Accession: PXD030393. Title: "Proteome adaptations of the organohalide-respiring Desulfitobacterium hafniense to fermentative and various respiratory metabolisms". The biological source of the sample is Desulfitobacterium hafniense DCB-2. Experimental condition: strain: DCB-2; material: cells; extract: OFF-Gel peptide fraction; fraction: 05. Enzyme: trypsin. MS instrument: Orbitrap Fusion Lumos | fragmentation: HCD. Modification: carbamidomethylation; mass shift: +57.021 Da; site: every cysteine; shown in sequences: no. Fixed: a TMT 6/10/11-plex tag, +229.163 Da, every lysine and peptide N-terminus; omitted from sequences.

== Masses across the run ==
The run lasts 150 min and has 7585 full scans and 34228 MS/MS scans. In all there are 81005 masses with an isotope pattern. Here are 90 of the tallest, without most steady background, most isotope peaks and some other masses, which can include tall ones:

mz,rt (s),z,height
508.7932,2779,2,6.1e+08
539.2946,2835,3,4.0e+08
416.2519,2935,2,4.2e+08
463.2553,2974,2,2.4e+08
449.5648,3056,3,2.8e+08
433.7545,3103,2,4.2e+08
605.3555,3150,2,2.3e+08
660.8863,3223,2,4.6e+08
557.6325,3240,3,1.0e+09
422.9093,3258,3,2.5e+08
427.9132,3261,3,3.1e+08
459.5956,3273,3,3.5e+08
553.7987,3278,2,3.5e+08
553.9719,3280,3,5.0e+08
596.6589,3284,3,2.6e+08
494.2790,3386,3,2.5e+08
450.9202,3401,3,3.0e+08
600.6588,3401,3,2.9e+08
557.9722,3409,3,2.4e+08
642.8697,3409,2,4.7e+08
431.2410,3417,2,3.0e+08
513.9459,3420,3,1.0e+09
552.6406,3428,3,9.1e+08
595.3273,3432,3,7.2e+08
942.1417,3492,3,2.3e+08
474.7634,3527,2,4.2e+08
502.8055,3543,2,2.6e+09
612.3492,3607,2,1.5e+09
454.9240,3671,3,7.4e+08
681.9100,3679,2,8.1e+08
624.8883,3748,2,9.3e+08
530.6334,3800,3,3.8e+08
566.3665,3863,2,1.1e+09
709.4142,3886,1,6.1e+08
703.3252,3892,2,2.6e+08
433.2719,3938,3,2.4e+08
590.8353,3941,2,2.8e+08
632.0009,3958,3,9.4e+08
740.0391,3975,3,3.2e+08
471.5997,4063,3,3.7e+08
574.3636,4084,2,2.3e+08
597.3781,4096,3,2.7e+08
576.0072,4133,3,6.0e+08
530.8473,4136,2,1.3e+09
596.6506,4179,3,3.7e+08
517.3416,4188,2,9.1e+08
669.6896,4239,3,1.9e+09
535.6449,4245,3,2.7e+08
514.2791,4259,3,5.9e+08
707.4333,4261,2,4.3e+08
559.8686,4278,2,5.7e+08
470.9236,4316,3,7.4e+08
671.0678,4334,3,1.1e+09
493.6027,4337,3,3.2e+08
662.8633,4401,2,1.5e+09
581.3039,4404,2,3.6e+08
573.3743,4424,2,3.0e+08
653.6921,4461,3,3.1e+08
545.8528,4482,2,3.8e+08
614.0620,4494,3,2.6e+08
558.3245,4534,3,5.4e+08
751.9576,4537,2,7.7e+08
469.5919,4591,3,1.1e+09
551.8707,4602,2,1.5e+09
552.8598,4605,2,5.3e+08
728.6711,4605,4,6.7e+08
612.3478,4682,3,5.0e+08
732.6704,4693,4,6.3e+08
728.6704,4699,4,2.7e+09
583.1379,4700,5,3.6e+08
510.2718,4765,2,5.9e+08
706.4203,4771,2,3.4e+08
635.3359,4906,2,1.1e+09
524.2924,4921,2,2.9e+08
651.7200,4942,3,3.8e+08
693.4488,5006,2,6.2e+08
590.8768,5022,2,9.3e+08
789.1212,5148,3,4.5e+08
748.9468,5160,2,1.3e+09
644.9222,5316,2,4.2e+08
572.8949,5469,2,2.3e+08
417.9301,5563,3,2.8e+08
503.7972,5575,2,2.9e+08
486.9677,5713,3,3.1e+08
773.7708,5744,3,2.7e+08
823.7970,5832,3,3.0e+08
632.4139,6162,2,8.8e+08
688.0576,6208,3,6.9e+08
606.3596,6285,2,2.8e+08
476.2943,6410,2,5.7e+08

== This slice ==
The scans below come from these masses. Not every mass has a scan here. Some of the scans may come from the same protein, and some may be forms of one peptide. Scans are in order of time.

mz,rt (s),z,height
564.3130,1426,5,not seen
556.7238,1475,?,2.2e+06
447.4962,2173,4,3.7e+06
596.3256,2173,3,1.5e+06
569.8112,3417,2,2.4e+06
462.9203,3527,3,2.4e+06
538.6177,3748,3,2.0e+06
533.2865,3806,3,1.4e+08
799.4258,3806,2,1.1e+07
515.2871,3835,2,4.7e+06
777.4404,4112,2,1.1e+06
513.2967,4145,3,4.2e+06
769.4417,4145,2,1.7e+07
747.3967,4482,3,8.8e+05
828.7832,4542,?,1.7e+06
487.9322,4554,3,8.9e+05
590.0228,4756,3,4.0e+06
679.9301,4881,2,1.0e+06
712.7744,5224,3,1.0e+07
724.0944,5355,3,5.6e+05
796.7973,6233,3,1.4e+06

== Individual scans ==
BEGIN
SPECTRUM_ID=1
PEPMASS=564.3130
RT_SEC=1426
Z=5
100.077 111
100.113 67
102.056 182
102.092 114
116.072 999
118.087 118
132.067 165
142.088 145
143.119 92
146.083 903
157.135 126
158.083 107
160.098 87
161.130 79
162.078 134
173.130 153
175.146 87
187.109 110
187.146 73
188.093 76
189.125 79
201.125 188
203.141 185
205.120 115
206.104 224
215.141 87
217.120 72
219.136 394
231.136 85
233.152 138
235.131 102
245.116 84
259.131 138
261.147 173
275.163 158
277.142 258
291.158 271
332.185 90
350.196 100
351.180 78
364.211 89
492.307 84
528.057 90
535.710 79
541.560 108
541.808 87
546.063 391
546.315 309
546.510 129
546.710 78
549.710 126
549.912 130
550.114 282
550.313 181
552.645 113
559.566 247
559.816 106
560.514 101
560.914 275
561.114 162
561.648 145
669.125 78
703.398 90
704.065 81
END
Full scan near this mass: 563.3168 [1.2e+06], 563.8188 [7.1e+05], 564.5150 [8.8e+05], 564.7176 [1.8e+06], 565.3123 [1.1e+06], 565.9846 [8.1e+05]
Annotation: no ion series assigned
Likeliest peptide: unknown

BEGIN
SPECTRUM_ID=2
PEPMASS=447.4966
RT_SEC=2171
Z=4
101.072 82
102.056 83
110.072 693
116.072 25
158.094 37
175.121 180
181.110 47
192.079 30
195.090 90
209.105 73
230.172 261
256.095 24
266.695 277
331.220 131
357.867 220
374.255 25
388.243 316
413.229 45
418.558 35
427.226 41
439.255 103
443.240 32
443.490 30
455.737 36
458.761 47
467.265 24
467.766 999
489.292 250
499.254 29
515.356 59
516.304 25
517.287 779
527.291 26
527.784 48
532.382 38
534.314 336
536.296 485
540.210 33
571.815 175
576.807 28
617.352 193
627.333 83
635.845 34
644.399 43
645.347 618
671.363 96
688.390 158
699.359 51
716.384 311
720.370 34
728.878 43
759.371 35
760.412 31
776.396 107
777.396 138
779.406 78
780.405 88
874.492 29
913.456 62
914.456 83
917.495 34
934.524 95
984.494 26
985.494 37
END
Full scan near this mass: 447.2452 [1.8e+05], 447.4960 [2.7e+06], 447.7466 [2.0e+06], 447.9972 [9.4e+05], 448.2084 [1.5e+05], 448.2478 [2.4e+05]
Annotation: 175.121 [y1 +R], 532.382 [y2 +K], 266.695 [y2++], 439.255 [y5++ +SEE], 934.524 [y6 +G], 467.766 [y6++], 536.296 [y7++ +H], 357.867 [y7+++], 571.815 [y8++ +A], 635.845 [y9++ +Q], 728.878 [y11++ +GE], 331.220 [b1 +T], 388.243 [b2 +G], 517.287 [b3 +E], 645.347 [b4 +Q], 716.384 [b5 +A], 427.226 [b6++ +H], 455.737 [b7++ +G], 499.254 [b8++ +S], 158.094 [y1-NH3], 515.356 [y2-NH3], 644.399 [y3-NH3], 917.495 [y6-NH3], 458.761 [y6-H2O++], 527.291 [y7-H2O++], 527.784 [y7-NH3++], 720.370 [y11-NH3++], 627.333 [b4-H2O], 699.359 [b5-NH3], 489.292 [a3], 617.352 [a4], 688.390 [a5], 443.240 [precursor-NH3++++], 181.110 [AH-CO internal], 195.090 [HG internal], 209.105 [AH internal], 101.072 [Q immonium], 102.056 [E immonium], 110.072 [H immonium], 230.172 [tag ion], 443.490 [precursor-NH3++++ isotope]
Likeliest peptide: TGEQAHGSEEKR, high, 99%
Protein: Exonuclease RNase T and DNA polymerase III (Dhaf_2950, B8FYQ0)

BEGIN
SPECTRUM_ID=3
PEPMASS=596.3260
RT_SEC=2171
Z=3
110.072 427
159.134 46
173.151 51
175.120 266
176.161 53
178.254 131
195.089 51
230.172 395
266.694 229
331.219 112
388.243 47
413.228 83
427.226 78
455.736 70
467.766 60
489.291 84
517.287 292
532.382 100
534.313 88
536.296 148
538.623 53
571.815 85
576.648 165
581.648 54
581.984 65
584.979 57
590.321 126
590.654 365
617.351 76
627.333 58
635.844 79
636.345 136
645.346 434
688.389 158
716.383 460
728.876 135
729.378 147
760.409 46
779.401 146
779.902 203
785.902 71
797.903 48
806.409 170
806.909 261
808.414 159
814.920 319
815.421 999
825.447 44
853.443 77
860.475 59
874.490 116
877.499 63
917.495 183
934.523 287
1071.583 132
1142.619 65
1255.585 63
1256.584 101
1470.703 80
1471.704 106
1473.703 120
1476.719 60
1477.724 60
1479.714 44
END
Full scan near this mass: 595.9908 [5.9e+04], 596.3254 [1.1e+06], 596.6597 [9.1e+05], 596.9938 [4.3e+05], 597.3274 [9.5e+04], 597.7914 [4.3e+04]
Same neutral mass as scan 2, in a different charge state and at about the same time. The peaks in common include scan 2's y2, y2++, y6, y6++, y7++, y8++, y9++ and y11++.
Annotation: 175.120 [y1 +R], 532.382 [y2 +K], 266.694 [y2++], 877.499 [y5 +SEE], 934.523 [y6 +G], 467.766 [y6++], 1071.583 [y7 +H], 536.296 [y7++], 1142.619 [y8 +A], 571.815 [y8++], 635.844 [y9++ +Q], 728.876 [y11++ +GE], 331.219 [b1 +T], 388.243 [b2 +G], 517.287 [b3 +E], 645.346 [b4 +Q], 716.383 [b5 +A], 853.443 [b6 +H], 427.226 [b6++], 455.736 [b7++ +G], 1255.585 [b10 +SEE], 860.475 [y5-NH3], 917.495 [y6-NH3], 627.333 [b4-H2O], 489.291 [a3], 617.351 [a4], 688.389 [a5], 825.447 [a6], 590.321 [precursor-H2O+++], 590.654 [precursor-NH3+++], 195.089 [HG internal], 110.072 [H immonium], 230.172 [tag ion], 729.378 [y11++ isotope]
Likeliest peptide: TGEQAHGSEEKR, high, 99%
Protein: Exonuclease RNase T and DNA polymerase III (Dhaf_2950, B8FYQ0)

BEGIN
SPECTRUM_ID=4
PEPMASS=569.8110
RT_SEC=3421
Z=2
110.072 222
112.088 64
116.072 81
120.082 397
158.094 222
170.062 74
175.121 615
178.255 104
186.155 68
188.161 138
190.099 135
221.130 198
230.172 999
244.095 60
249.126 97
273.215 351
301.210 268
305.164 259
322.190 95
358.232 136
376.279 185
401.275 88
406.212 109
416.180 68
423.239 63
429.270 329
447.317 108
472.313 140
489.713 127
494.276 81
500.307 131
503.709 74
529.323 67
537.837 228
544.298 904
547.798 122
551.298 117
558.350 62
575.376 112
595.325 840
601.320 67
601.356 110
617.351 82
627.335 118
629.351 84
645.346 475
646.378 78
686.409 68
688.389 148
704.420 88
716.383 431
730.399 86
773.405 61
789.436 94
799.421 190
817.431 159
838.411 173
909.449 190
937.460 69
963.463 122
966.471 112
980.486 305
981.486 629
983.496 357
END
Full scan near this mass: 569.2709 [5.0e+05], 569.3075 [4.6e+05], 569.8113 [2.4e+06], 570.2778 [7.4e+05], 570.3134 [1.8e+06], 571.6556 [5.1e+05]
Annotation: 175.121 [y1 +R], 322.190 [y2 +F], 423.239 [y3 +T], 494.276 [y4 +A], 595.325 [y5 +T], 838.411 [y8 +GAD], 301.210 [b1 +A], 358.232 [b2 +G], 429.270 [b3 +A], 544.298 [b4 +D], 645.346 [b5 +T], 716.383 [b6 +A], 817.431 [b7 +T], 158.094 [y1-NH3], 305.164 [y2-NH3], 406.212 [y3-NH3], 627.335 [b5-H2O], 799.421 [b7-H2O], 273.215 [a1], 401.275 [a3], 617.351 [a5], 688.389 [a6], 789.436 [a7], 221.130 [TF-CO internal], 244.095 [GAD internal], 249.126 [TF internal], 112.088 [R-NH3 immonium], 120.082 [F immonium], 230.172 [tag ion]
Likeliest peptide: AGADTATFR, high, 99%
Protein: Ig domain protein group 2 domain protein (Dhaf_4728, B8FYX1)

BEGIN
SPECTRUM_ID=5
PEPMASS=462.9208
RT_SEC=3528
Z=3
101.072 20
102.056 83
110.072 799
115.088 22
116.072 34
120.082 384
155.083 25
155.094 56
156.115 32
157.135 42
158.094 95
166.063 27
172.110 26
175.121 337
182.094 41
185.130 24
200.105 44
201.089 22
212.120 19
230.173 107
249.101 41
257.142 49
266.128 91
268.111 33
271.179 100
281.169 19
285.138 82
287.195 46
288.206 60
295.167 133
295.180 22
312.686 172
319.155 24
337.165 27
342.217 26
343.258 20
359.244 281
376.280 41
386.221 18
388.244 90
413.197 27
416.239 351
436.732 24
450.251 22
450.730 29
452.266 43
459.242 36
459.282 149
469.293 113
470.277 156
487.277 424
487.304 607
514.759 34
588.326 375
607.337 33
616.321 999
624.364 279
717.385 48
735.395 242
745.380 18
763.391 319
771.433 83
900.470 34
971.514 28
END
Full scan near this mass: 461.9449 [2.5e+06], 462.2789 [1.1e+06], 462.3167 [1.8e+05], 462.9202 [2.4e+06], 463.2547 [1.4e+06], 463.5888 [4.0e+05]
Annotation: 175.121 [y1 +R], 288.206 [y2 +L], 359.244 [y3 +A], 487.304 [y4 +Q], 624.364 [y5 +H], 312.686 [y5++], 771.433 [y6 +F], 386.221 [y6++], 900.470 [y7 +E], 971.514 [y8 +A], 287.195 [b1 +G], 416.239 [b2 +E], 487.277 [b3 +A], 616.321 [b4 +E], 763.391 [b5 +F], 450.730 [b6++ +H], 514.759 [b7++ +Q], 158.094 [y1-NH3], 271.179 [y2-NH3], 342.217 [y3-NH3], 469.293 [y4-H2O], 470.277 [y4-NH3], 607.337 [y5-NH3], 745.380 [b5-H2O], 388.244 [a2], 459.282 [a3], 588.326 [a4], 735.395 [a5], 157.135 [AL-CO internal], 172.110 [QA-CO internal], 185.130 [AL internal], 200.105 [QA internal], 201.089 [EA internal], 257.142 [FH-CO internal], 266.128 [HQ internal], 285.138 [FH internal], 337.165 [HQA internal], 413.197 [FHQ internal], 450.251 [HQAL internal], 101.072 [Q immonium], 102.056 [E immonium], 110.072 [H immonium], 120.082 [F immonium], 230.173 [tag ion]
Likeliest peptide: GEAEFHQALR, high, 99%
Protein: Glutamate dehydrogenase (Dhaf_4852, B8G0B1)

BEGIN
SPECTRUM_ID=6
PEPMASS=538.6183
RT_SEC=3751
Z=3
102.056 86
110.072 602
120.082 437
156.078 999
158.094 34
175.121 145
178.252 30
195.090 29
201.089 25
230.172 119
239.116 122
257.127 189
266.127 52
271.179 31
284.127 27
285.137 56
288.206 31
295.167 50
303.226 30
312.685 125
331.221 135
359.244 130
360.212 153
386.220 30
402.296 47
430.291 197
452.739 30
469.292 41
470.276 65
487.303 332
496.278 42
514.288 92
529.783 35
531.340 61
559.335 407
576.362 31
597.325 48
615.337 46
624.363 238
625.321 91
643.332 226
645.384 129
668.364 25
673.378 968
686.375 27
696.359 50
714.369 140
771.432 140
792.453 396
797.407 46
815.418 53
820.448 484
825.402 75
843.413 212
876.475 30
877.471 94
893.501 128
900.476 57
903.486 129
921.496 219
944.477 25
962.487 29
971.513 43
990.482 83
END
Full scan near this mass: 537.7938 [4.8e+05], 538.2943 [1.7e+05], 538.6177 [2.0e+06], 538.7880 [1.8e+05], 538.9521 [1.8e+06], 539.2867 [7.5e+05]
Annotation: 175.121 [y1 +R], 288.206 [y2 +L], 359.244 [y3 +A], 487.303 [y4 +Q], 624.363 [y5 +H], 312.685 [y5++], 771.432 [y6 +F], 386.220 [y6++], 900.476 [y7 +E], 971.513 [y8 +A], 514.288 [b3 +NP(+15.99)G], 643.332 [b4 +E], 714.369 [b5 +A], 843.413 [b6 +E], 990.482 [b7 +F], 158.094 [y1-NH3], 271.179 [y2-NH3], 469.292 [y4-H2O], 470.276 [y4-NH3], 496.278 [b3-H2O], 625.321 [b4-H2O], 696.359 [b5-H2O], 825.402 [b6-H2O], 615.337 [a4], 686.375 [a5], 815.418 [a6], 962.487 [a7], 102.056 [E immonium], 110.072 [H immonium], 120.082 [F immonium], 230.172 [tag ion]
Likeliest peptide: NP(+15.99)GEAEFHQALR, very low, 30%; else none of these, medium, 70%
Protein: Glutamate dehydrogenase (Dhaf_4852, B8G0B1), if the peptide is right

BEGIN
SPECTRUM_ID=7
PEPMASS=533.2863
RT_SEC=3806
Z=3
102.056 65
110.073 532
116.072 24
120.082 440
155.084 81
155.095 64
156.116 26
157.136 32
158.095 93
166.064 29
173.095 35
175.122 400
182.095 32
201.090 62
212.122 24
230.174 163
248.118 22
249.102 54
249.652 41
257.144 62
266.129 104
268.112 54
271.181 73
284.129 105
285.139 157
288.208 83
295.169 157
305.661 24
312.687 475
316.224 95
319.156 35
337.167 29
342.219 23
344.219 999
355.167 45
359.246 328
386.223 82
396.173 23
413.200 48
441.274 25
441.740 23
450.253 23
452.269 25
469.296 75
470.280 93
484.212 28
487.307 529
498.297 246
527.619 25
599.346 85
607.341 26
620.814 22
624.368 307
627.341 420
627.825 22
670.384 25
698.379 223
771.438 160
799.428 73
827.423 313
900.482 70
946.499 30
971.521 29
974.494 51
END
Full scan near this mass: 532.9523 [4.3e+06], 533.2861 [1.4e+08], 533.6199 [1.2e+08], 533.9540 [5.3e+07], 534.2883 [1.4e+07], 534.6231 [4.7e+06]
Compared with scan 5, this peptide measures about 211.10 Da heavier. Shared peaks include scan 5's y3, y4, y5, y5++, y6, y6++, y7 and y8. Shifted by that mass: scan 5's b1 to 498.297 (b3 here), b2 to 627.341 (b4 here), b3 to 698.379 (b5 here), b4 to 827.423 (b6 here), b5 to 974.494 (b7 here).
Annotation: 175.122 [y1 +R], 288.208 [y2 +L], 359.246 [y3 +A], 487.307 [y4 +Q], 624.368 [y5 +H], 312.687 [y5++], 771.438 [y6 +F], 386.223 [y6++], 900.482 [y7 +E], 971.521 [y8 +A], 627.825 [y11++ +PGE], 344.219 [b1 +N], 441.274 [b2 +P], 498.297 [b3 +G], 627.341 [b4 +E], 698.379 [b5 +A], 827.423 [b6 +E], 974.494 [b7 +F], 158.095 [y1-NH3], 271.181 [y2-NH3], 342.219 [y3-NH3], 469.296 [y4-H2O], 470.280 [y4-NH3], 607.341 [y5-NH3], 441.740 [y7-H2O++], 316.224 [a1], 599.346 [a4], 670.384 [a5], 946.499 [a7], 527.619 [precursor-NH3+++], 799.428 [precursor++], 155.084 [PG internal], 173.095 [EA-CO internal], 201.090 [EA internal], 257.144 [FH-CO internal], 266.129 [HQ internal], 284.129 [PGE internal], 285.139 [FH internal], 337.167 [HQA internal], 355.167 [PGEA internal], 413.200 [FHQ internal], 450.253 [HQAL internal], 484.212 [PGEAE internal], 102.056 [E immonium], 110.073 [H immonium], 120.082 [F immonium], 230.174 [tag ion]
Likeliest peptide: NPGEAEFHQALR, high, 99%
Protein: Glutamate dehydrogenase (Dhaf_4852, B8G0B1)

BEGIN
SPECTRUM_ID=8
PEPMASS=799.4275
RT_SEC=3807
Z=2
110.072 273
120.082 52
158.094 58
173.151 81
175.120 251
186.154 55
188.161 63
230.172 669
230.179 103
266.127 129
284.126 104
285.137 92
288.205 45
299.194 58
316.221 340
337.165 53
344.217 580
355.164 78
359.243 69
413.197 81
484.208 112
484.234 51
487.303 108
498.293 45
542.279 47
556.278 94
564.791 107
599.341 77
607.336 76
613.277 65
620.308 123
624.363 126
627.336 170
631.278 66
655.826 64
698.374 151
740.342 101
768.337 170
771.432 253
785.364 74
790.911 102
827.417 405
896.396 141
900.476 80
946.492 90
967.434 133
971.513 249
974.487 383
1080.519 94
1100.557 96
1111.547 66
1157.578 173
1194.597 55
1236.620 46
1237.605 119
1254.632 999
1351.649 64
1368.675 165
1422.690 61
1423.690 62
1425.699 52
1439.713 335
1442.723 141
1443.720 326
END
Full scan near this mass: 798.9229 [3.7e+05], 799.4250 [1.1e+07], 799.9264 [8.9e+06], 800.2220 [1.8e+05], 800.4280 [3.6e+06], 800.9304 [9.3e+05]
The same neutral mass as scan 7, in a different charge state and at about the same time. Recurring here: that scan's y1, y2, y3, y4, y5, y6, y7 and y8.
Annotation: 175.120 [y1 +R], 288.205 [y2 +L], 359.243 [y3 +A], 487.303 [y4 +Q], 624.363 [y5 +H], 771.432 [y6 +F], 900.476 [y7 +E], 971.513 [y8 +A], 1100.557 [y9 +E], 1157.578 [y10 +G], 1254.632 [y11 +P], 344.217 [b1 +N], 498.293 [b3 +PG], 627.336 [b4 +E], 698.374 [b5 +A], 827.417 [b6 +E], 974.487 [b7 +F], 1111.547 [b8 +H], 556.278 [b8++], 620.308 [b9++ +Q], 655.826 [b10++ +A], 158.094 [y1-NH3], 607.336 [y5-NH3], 1236.620 [y11-H2O], 1237.605 [y11-NH3], 316.221 [a1], 599.341 [a4], 946.492 [a7], 790.911 [precursor-NH3++], 266.127 [HQ internal], 284.126 [PGE internal], 285.137 [FH internal], 337.165 [HQA internal], 355.164 [PGEA internal], 413.197 [FHQ internal], 484.208 [PGEAE internal], 484.234 [FHQA internal], 631.278 [PGEAEF internal], 110.072 [H immonium], 120.082 [F immonium], 230.172 [tag ion]
Likeliest peptide: NPGEAEFHQALR, high, 99%
Protein: Glutamate dehydrogenase (Dhaf_4852, B8G0B1)

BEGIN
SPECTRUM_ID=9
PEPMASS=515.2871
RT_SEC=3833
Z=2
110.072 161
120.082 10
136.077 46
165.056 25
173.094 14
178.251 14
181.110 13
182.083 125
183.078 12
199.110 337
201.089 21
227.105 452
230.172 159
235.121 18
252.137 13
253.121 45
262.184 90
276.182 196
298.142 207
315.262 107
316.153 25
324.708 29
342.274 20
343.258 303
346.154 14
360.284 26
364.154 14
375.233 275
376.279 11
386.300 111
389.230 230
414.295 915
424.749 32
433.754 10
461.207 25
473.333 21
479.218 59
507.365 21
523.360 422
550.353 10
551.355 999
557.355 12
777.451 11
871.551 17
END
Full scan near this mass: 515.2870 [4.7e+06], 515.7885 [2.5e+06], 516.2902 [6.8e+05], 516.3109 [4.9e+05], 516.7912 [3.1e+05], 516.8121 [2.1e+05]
Annotation: 182.083 [y1 +Y], 253.121 [y2 +A], 479.218 [y4 +PE], 343.258 [b1 +L], 414.295 [b2 +A], 551.355 [b3 +H], 324.708 [b4++ +P], 777.451 [b5 +E], 389.230 [b5++], 424.749 [b6++ +A], 364.154 [y3-H2O], 461.207 [y4-H2O], 315.262 [a1], 386.300 [a2], 523.360 [a3], 173.094 [EA-CO internal], 183.078 [EA-H2O internal], 199.110 [PE-CO internal], 201.089 [EA internal], 227.105 [PE internal], 235.121 [HP internal], 298.142 [PEA internal], 110.072 [H immonium], 136.077 [Y immonium], 230.172 [tag ion]
Likeliest peptide: LAHPEAY, high, 99%
Protein: Exonuclease RNase T and DNA polymerase III (Dhaf_2950, B8FYQ0)

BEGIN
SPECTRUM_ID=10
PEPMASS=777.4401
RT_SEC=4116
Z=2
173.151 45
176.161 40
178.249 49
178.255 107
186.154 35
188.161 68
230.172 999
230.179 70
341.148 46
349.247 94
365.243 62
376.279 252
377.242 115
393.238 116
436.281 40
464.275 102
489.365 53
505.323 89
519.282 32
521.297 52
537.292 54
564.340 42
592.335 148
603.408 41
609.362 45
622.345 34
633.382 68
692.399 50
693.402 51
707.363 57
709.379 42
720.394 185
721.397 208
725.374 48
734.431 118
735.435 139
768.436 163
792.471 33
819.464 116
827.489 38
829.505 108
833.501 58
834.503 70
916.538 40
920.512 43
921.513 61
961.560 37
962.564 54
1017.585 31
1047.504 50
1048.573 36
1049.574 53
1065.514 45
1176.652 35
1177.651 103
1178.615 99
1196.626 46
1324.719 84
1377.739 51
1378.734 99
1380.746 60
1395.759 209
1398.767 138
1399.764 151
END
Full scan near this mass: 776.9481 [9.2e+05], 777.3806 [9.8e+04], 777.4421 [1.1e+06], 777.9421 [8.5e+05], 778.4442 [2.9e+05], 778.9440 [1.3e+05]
Annotation: no ion series assigned
Likeliest peptide: no peptide assigned

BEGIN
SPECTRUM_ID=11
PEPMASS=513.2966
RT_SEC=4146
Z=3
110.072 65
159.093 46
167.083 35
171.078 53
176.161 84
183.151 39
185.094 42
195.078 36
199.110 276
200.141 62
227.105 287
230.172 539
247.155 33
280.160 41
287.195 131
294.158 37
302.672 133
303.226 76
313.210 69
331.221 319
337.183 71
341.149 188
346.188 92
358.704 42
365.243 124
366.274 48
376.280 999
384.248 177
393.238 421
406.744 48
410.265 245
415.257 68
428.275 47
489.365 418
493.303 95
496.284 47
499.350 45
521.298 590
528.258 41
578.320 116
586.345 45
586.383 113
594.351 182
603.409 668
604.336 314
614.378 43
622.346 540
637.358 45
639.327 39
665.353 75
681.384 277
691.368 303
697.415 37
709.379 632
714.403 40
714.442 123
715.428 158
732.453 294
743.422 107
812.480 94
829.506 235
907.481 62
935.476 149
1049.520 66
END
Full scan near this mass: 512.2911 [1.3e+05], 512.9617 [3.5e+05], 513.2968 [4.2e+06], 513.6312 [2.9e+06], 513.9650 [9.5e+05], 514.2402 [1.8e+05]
Annotation: 376.280 [y1 +K], 489.365 [y2 +L], 603.409 [y3 +N], 732.453 [y4 +E], 829.506 [y5 +P], 415.257 [y5++], 393.238 [b1 +Y], 521.298 [b2 +Q], 622.346 [b3 +T], 709.379 [b4 +S], 935.476 [b6 +PE], 1049.520 [b7 +N], 586.383 [y3-NH3], 714.442 [y4-H2O], 715.428 [y4-NH3], 812.480 [y5-NH3], 406.744 [y5-NH3++], 604.336 [b3-H2O], 691.368 [b4-H2O], 365.243 [a1], 493.303 [a2], 594.351 [a3], 681.384 [a4], 907.481 [a6], 167.083 [SP-H2O internal], 185.094 [SP internal], 199.110 [PE-CO internal], 227.105 [PE internal], 341.149 [PEN internal], 230.172 [tag ion]
Likeliest peptide: YQTSPENLK, high, 99%
Protein: Trigger factor 1 (tig1, Q24SJ8)

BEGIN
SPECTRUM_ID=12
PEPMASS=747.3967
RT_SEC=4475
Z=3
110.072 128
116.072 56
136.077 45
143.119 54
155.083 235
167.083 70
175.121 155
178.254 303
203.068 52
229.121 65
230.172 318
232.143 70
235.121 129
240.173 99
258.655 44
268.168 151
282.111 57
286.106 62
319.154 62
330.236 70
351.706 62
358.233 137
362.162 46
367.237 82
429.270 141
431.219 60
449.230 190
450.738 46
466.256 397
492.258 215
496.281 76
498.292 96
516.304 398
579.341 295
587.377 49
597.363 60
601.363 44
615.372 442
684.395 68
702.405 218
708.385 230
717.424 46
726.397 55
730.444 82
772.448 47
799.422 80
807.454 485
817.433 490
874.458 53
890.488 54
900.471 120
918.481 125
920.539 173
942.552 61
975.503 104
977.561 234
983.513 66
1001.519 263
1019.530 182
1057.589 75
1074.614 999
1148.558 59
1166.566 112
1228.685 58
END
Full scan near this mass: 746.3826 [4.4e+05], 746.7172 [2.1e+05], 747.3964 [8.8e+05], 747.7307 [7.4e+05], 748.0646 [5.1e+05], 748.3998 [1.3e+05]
Annotation: 175.121 [y1 +R], 232.143 [y2 +G], 466.256 [y4 +PH], 579.341 [y5 +L], 708.385 [y6 +E], 807.454 [y7 +V], 920.539 [y8 +I], 977.561 [y9 +G], 1074.614 [y10 +P], 358.233 [b1 +Q], 429.270 [b2 +A], 516.304 [b3 +S], 615.372 [b4 +V], 702.405 [b5 +S], 817.433 [b6 +D], 918.481 [b7 +T], 1019.530 [b8 +T], 1166.566 [b9 +M(+15.99)], 449.230 [y4-NH3], 1057.589 [y10-NH3], 498.292 [b3-H2O], 597.363 [b4-H2O], 684.395 [b5-H2O], 799.422 [b6-H2O], 900.471 [b7-H2O], 1001.519 [b8-H2O], 1148.558 [b9-H2O], 330.236 [a1], 587.377 [a4], 890.488 [a7], 155.083 [PG internal], 203.068 [SD internal], 229.121 [VE internal], 235.121 [PH internal], 268.168 [PGI internal], 367.237 [PGIV internal], 496.281 [PGIVE internal], 110.072 [H immonium], 230.172 [tag ion]
Likeliest peptide: QASVSDTTM(+15.99)PGIVELPHGR, high, 99%
Protein: Molybdopterin oxidoreductase (Dhaf_4690, B8FXT6)

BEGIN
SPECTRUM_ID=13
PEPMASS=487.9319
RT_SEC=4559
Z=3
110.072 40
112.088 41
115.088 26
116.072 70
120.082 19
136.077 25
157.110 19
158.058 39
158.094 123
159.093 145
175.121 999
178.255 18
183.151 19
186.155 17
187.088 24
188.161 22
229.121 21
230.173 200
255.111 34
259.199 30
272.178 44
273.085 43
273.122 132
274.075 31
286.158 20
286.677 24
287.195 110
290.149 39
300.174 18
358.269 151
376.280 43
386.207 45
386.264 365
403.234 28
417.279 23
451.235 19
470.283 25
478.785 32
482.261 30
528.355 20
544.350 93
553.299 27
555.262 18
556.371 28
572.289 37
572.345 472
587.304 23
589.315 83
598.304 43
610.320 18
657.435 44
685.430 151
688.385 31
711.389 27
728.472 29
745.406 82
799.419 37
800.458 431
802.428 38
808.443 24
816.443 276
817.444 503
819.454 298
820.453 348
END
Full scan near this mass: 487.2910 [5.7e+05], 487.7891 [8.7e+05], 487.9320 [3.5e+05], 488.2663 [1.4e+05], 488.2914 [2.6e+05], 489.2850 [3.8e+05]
Annotation: 175.121 [y1 +R], 451.235 [y3 +FE], 598.304 [y4 +F], 711.389 [y5 +I], 808.443 [y6 +P], 553.299 [b3 +HGE], 157.110 [y1-H2O], 158.094 [y1-NH3], 482.261 [precursor-NH3+++], 110.072 [H immonium], 112.088 [R-NH3 immonium], 120.082 [F immonium], 230.173 [tag ion]
Likeliest peptide: HGETPIFFER, high, 99%
Protein: FMN-binding domain protein (Dhaf_0698, B8FVX6)

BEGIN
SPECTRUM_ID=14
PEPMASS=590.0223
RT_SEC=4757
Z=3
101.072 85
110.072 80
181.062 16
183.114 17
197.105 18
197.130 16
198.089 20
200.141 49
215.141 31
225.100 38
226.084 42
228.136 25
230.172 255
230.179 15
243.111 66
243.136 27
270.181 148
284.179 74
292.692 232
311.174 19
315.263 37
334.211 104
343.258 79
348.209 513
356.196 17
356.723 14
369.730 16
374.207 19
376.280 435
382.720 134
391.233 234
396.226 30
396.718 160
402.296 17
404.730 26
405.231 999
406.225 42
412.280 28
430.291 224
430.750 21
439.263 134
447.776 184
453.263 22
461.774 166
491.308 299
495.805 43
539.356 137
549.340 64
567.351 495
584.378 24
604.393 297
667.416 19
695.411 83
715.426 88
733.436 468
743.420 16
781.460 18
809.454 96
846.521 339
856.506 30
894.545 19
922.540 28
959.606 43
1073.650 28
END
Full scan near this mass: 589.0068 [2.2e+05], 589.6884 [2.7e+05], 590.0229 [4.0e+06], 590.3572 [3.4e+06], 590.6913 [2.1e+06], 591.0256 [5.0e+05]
Annotation: 376.280 [y1 +K], 491.308 [y2 +D], 604.393 [y3 +I], 733.436 [y4 +E], 846.521 [y5 +I], 959.606 [y6 +I], 1073.650 [y7 +N], 343.258 [b1 +I], 430.291 [b2 +S], 567.351 [b3 +H], 284.179 [b3++], 695.411 [b4 +Q], 348.209 [b4++], 809.454 [b5 +N], 405.231 [b5++], 922.540 [b6 +I], 461.774 [b6++], 715.426 [y4-H2O], 412.280 [b2-H2O], 549.340 [b3-H2O], 396.226 [b5-H2O++], 396.718 [b5-NH3++], 453.263 [b6-NH3++], 315.263 [a1], 402.296 [a2], 539.356 [a3], 667.416 [a4], 781.460 [a5], 894.545 [a6], 197.105 [SH-CO internal], 200.141 [NI-CO internal], 215.141 [IE-CO internal], 225.100 [SH internal], 228.136 [NI internal], 243.111 [QN internal], 243.136 [IE internal], 356.196 [QNI internal], 101.072 [Q immonium], 110.072 [H immonium], 230.172 [tag ion]
Likeliest peptide: ISHQNIIEIDK, high, 99%
Protein: Serine/threonine protein kinase (Dhaf_2036, B8FRF8)

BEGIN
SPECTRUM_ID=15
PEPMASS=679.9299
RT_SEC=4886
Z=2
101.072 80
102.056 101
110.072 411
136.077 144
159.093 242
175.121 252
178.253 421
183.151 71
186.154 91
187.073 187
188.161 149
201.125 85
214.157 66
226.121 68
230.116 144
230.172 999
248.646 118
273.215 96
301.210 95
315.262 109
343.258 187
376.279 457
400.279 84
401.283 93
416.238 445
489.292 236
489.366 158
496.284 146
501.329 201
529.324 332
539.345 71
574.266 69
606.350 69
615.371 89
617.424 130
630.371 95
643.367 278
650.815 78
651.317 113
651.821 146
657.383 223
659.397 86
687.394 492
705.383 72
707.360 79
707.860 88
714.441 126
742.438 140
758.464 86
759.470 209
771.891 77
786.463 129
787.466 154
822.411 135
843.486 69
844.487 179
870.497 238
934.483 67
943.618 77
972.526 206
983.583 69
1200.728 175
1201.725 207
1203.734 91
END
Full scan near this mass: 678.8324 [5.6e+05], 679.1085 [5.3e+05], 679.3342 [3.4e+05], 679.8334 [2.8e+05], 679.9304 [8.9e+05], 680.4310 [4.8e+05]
Annotation: 376.279 [y1 +K], 489.366 [y2 +I], 617.424 [y3 +Q], 943.618 [y6 +INV], 301.210 [b1 +A], 416.238 [b2 +D], 529.324 [b3 +I], 643.367 [b4 +N], 742.438 [b5 +V], 870.497 [b6 +Q], 983.583 [b7 +I], 273.215 [a1], 501.329 [a3], 615.371 [a4], 714.441 [a5], 101.072 [Q immonium], 230.172 [tag ion]
Likeliest peptide: ADINVQIK, high, 99%
Protein: Tail fiber protein (Dhaf_4815, B8FZ58)

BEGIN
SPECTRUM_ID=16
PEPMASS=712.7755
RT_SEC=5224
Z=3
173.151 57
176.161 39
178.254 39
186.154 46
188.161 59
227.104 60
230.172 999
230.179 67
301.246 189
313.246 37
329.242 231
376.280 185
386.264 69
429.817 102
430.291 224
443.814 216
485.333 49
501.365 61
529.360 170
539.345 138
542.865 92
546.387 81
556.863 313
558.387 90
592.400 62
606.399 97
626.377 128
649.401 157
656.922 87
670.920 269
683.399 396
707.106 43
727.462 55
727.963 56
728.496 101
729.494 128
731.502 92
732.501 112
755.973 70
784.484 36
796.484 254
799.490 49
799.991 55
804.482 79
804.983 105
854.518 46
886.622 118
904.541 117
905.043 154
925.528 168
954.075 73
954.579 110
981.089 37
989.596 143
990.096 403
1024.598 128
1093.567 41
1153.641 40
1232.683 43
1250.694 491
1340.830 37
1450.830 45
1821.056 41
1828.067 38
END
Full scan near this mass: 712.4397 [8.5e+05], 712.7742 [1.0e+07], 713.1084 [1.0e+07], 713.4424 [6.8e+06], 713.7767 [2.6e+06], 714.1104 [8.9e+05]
Annotation: 376.280 [y1 +K], 539.345 [y2 +Y], 626.377 [y3 +S], 683.399 [y4 +G], 796.484 [y5 +L], 925.528 [y6 +E], 1024.598 [y7 +V], 1153.641 [y8 +E], 1250.694 [y9 +P], 804.482 [y10++ +K], 904.541 [y12++ +TV], 329.242 [b1 +V], 430.291 [b2 +T], 529.360 [b3 +V], 886.622 [b4 +K], 443.814 [b4++], 556.863 [b6++ +PE], 606.399 [b7++ +V], 1340.830 [b8 +E], 670.920 [b8++], 727.462 [b9++ +L], 755.973 [b10++ +G], 799.490 [b11++ +S], 1232.683 [y9-H2O], 301.246 [a1], 501.365 [a3], 707.106 [precursor-NH3+++], 227.104 [PE internal], 558.387 [TVK internal], 230.172 [tag ion], 727.963 [b9++ isotope], 799.991 [b11++ isotope], 804.983 [y10++ isotope], 905.043 [y12++ isotope]
Likeliest peptide: VTVKPEVELGSYK, high, 99%
Protein: Trigger factor 1 (tig1, Q24SJ8)

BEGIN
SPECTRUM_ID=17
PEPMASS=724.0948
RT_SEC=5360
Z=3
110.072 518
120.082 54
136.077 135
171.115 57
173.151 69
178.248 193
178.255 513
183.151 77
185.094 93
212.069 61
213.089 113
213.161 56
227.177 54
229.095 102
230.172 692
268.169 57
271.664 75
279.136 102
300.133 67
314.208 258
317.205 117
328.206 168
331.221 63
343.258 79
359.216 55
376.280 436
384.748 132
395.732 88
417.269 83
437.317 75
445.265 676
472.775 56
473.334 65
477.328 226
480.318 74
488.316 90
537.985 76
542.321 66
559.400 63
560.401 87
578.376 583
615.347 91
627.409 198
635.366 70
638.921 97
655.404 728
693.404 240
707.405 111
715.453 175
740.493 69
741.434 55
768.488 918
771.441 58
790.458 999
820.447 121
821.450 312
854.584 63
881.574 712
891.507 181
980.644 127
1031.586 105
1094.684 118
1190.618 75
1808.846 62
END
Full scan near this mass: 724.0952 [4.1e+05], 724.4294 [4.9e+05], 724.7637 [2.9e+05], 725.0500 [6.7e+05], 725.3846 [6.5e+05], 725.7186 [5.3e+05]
Annotation: 376.280 [y1 +K], 477.328 [y2 +T], 578.376 [y3 +T], 693.404 [y4 +D], 790.458 [y5 +P], 395.732 [y5++], 891.507 [y6 +T], 317.205 [b1 +S], 445.265 [b2 +Q], 542.321 [b3 +P], 655.404 [b4 +I], 768.488 [b5 +L], 881.574 [b6 +L], 980.644 [b7 +V], 1094.684 [b8 +N], 472.775 [y7-H2O++], 417.269 [a2], 627.409 [a4], 740.493 [a5], 185.094 [PD-CO internal], 213.089 [PD internal], 213.161 [LV internal], 227.177 [IL internal], 229.095 [NN internal], 300.133 [NNA internal], 437.317 [PILL internal], 230.172 [tag ion]
Likeliest peptide: SQPILLVNNATPDTTK, high, 99%
Protein: Ig domain protein group 2 domain protein (Dhaf_4728, B8FYX1)

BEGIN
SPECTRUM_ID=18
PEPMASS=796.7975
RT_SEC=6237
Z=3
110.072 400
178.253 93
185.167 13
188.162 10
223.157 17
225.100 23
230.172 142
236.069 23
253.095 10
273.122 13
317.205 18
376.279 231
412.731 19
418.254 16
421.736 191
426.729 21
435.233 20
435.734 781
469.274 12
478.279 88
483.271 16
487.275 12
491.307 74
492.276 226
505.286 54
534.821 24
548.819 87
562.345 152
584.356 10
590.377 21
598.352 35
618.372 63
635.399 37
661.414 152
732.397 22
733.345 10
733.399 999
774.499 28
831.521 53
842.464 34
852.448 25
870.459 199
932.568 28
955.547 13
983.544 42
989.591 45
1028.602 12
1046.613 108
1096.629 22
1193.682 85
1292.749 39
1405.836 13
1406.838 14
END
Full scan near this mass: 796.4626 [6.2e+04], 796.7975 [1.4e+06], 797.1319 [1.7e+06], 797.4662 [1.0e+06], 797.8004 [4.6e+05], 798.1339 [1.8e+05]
Annotation: 376.279 [y1 +K], 491.307 [y2 +D], 562.345 [y3 +A], 661.414 [y4 +V], 774.499 [y5 +I], 831.521 [y6 +G], 932.568 [y7 +T], 989.591 [y8 +G], 1046.613 [y9 +G], 1193.682 [y10 +F], 1292.749 [y11 +V], 1405.836 [y12 +I], 317.205 [b1 +S], 418.254 [b2 +T], 505.286 [b3 +S], 618.372 [b4 +L], 733.399 [b5 +D], 870.459 [b6 +H], 435.734 [b6++], 983.544 [b7 +I], 492.276 [b7++], 1096.629 [b8 +I], 548.819 [b8++], 598.352 [b9++ +V], 1028.602 [y9-H2O], 487.275 [b3-H2O], 852.448 [b6-H2O], 426.729 [b6-H2O++], 483.271 [b7-H2O++], 590.377 [a4], 842.464 [a6], 955.547 [a7], 225.100 [DH-CO internal], 253.095 [DH internal], 273.122 [GGTG internal], 110.072 [H immonium], 230.172 [tag ion], 1406.838 [y12 isotope]
Likeliest peptide: STSLDHIIVFGGTGIVADK, high, 99%
Protein: Ig domain protein group 2 domain protein (Dhaf_4728, B8FYX1)

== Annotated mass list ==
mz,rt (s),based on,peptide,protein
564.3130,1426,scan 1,unassigned,-
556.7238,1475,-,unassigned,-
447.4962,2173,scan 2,TGEQAHGSEEKR,Exonuclease RNase T and DNA polymerase III (B8FYQ0)
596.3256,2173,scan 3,TGEQAHGSEEKR,Exonuclease RNase T and DNA polymerase III (B8FYQ0)
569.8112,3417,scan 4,AGADTATFR,Ig domain protein group 2 domain protein (B8FYX1)
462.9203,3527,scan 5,GEAEFHQALR,Glutamate dehydrogenase (B8G0B1)
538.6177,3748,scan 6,NP(+15.99)GEAEFHQALR (only a guess),"Glutamate dehydrogenase (B8G0B1), if the peptide is right"
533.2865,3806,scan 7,NPGEAEFHQALR,Glutamate dehydrogenase (B8G0B1)
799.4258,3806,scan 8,NPGEAEFHQALR,Glutamate dehydrogenase (B8G0B1)
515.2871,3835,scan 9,LAHPEAY,Exonuclease RNase T and DNA polymerase III (B8FYQ0)
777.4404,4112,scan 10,unassigned,-
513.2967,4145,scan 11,YQTSPENLK,tig1
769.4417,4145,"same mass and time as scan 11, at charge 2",YQTSPENLK,tig1
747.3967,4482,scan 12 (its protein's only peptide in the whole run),QASVSDTTM(+15.99)PGIVELPHGR,Molybdopterin oxidoreductase (B8FXT6) (rests on one peptide)
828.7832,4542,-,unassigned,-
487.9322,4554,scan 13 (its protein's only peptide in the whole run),HGETPIFFER,FMN-binding domain protein (B8FVX6) (rests on one peptide)
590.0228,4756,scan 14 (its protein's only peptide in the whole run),ISHQNIIEIDK,Serine/threonine protein kinase (B8FRF8) (rests on one peptide)
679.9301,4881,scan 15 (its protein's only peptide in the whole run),ADINVQIK,Tail fiber protein (B8FZ58) (rests on one peptide)
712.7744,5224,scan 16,VTVKPEVELGSYK,tig1
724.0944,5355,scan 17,SQPILLVNNATPDTTK,Ig domain protein group 2 domain protein (B8FYX1)
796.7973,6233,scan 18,STSLDHIIVFGGTGIVADK,Ig domain protein group 2 domain protein (B8FYX1)

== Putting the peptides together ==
- Scans 2, 3 and 9: 2 peptides of Exonuclease RNase T and DNA polymerase III (Dhaf_2950, B8FYQ0). These scans cover residues 89-95 and 185-196 of its 209 residues.
- Scans 4, 17 and 18: 3 peptides of Ig domain protein group 2 domain protein (Dhaf_4728, B8FYX1). These scans cover residues 278-293, 300-318 and 432-440 of its 640 residues.
- Scans 5, 7 and 8: 2 peptides of Glutamate dehydrogenase (Dhaf_4852, B8G0B1). These scans cover residues 15-26 of its 444 residues. Scan 6 may belong here too.
- Scans 11 and 16: 2 peptides of Trigger factor 1 (tig1, Q24SJ8). These scans cover residues 110-122 and 389-397 of its 426 residues.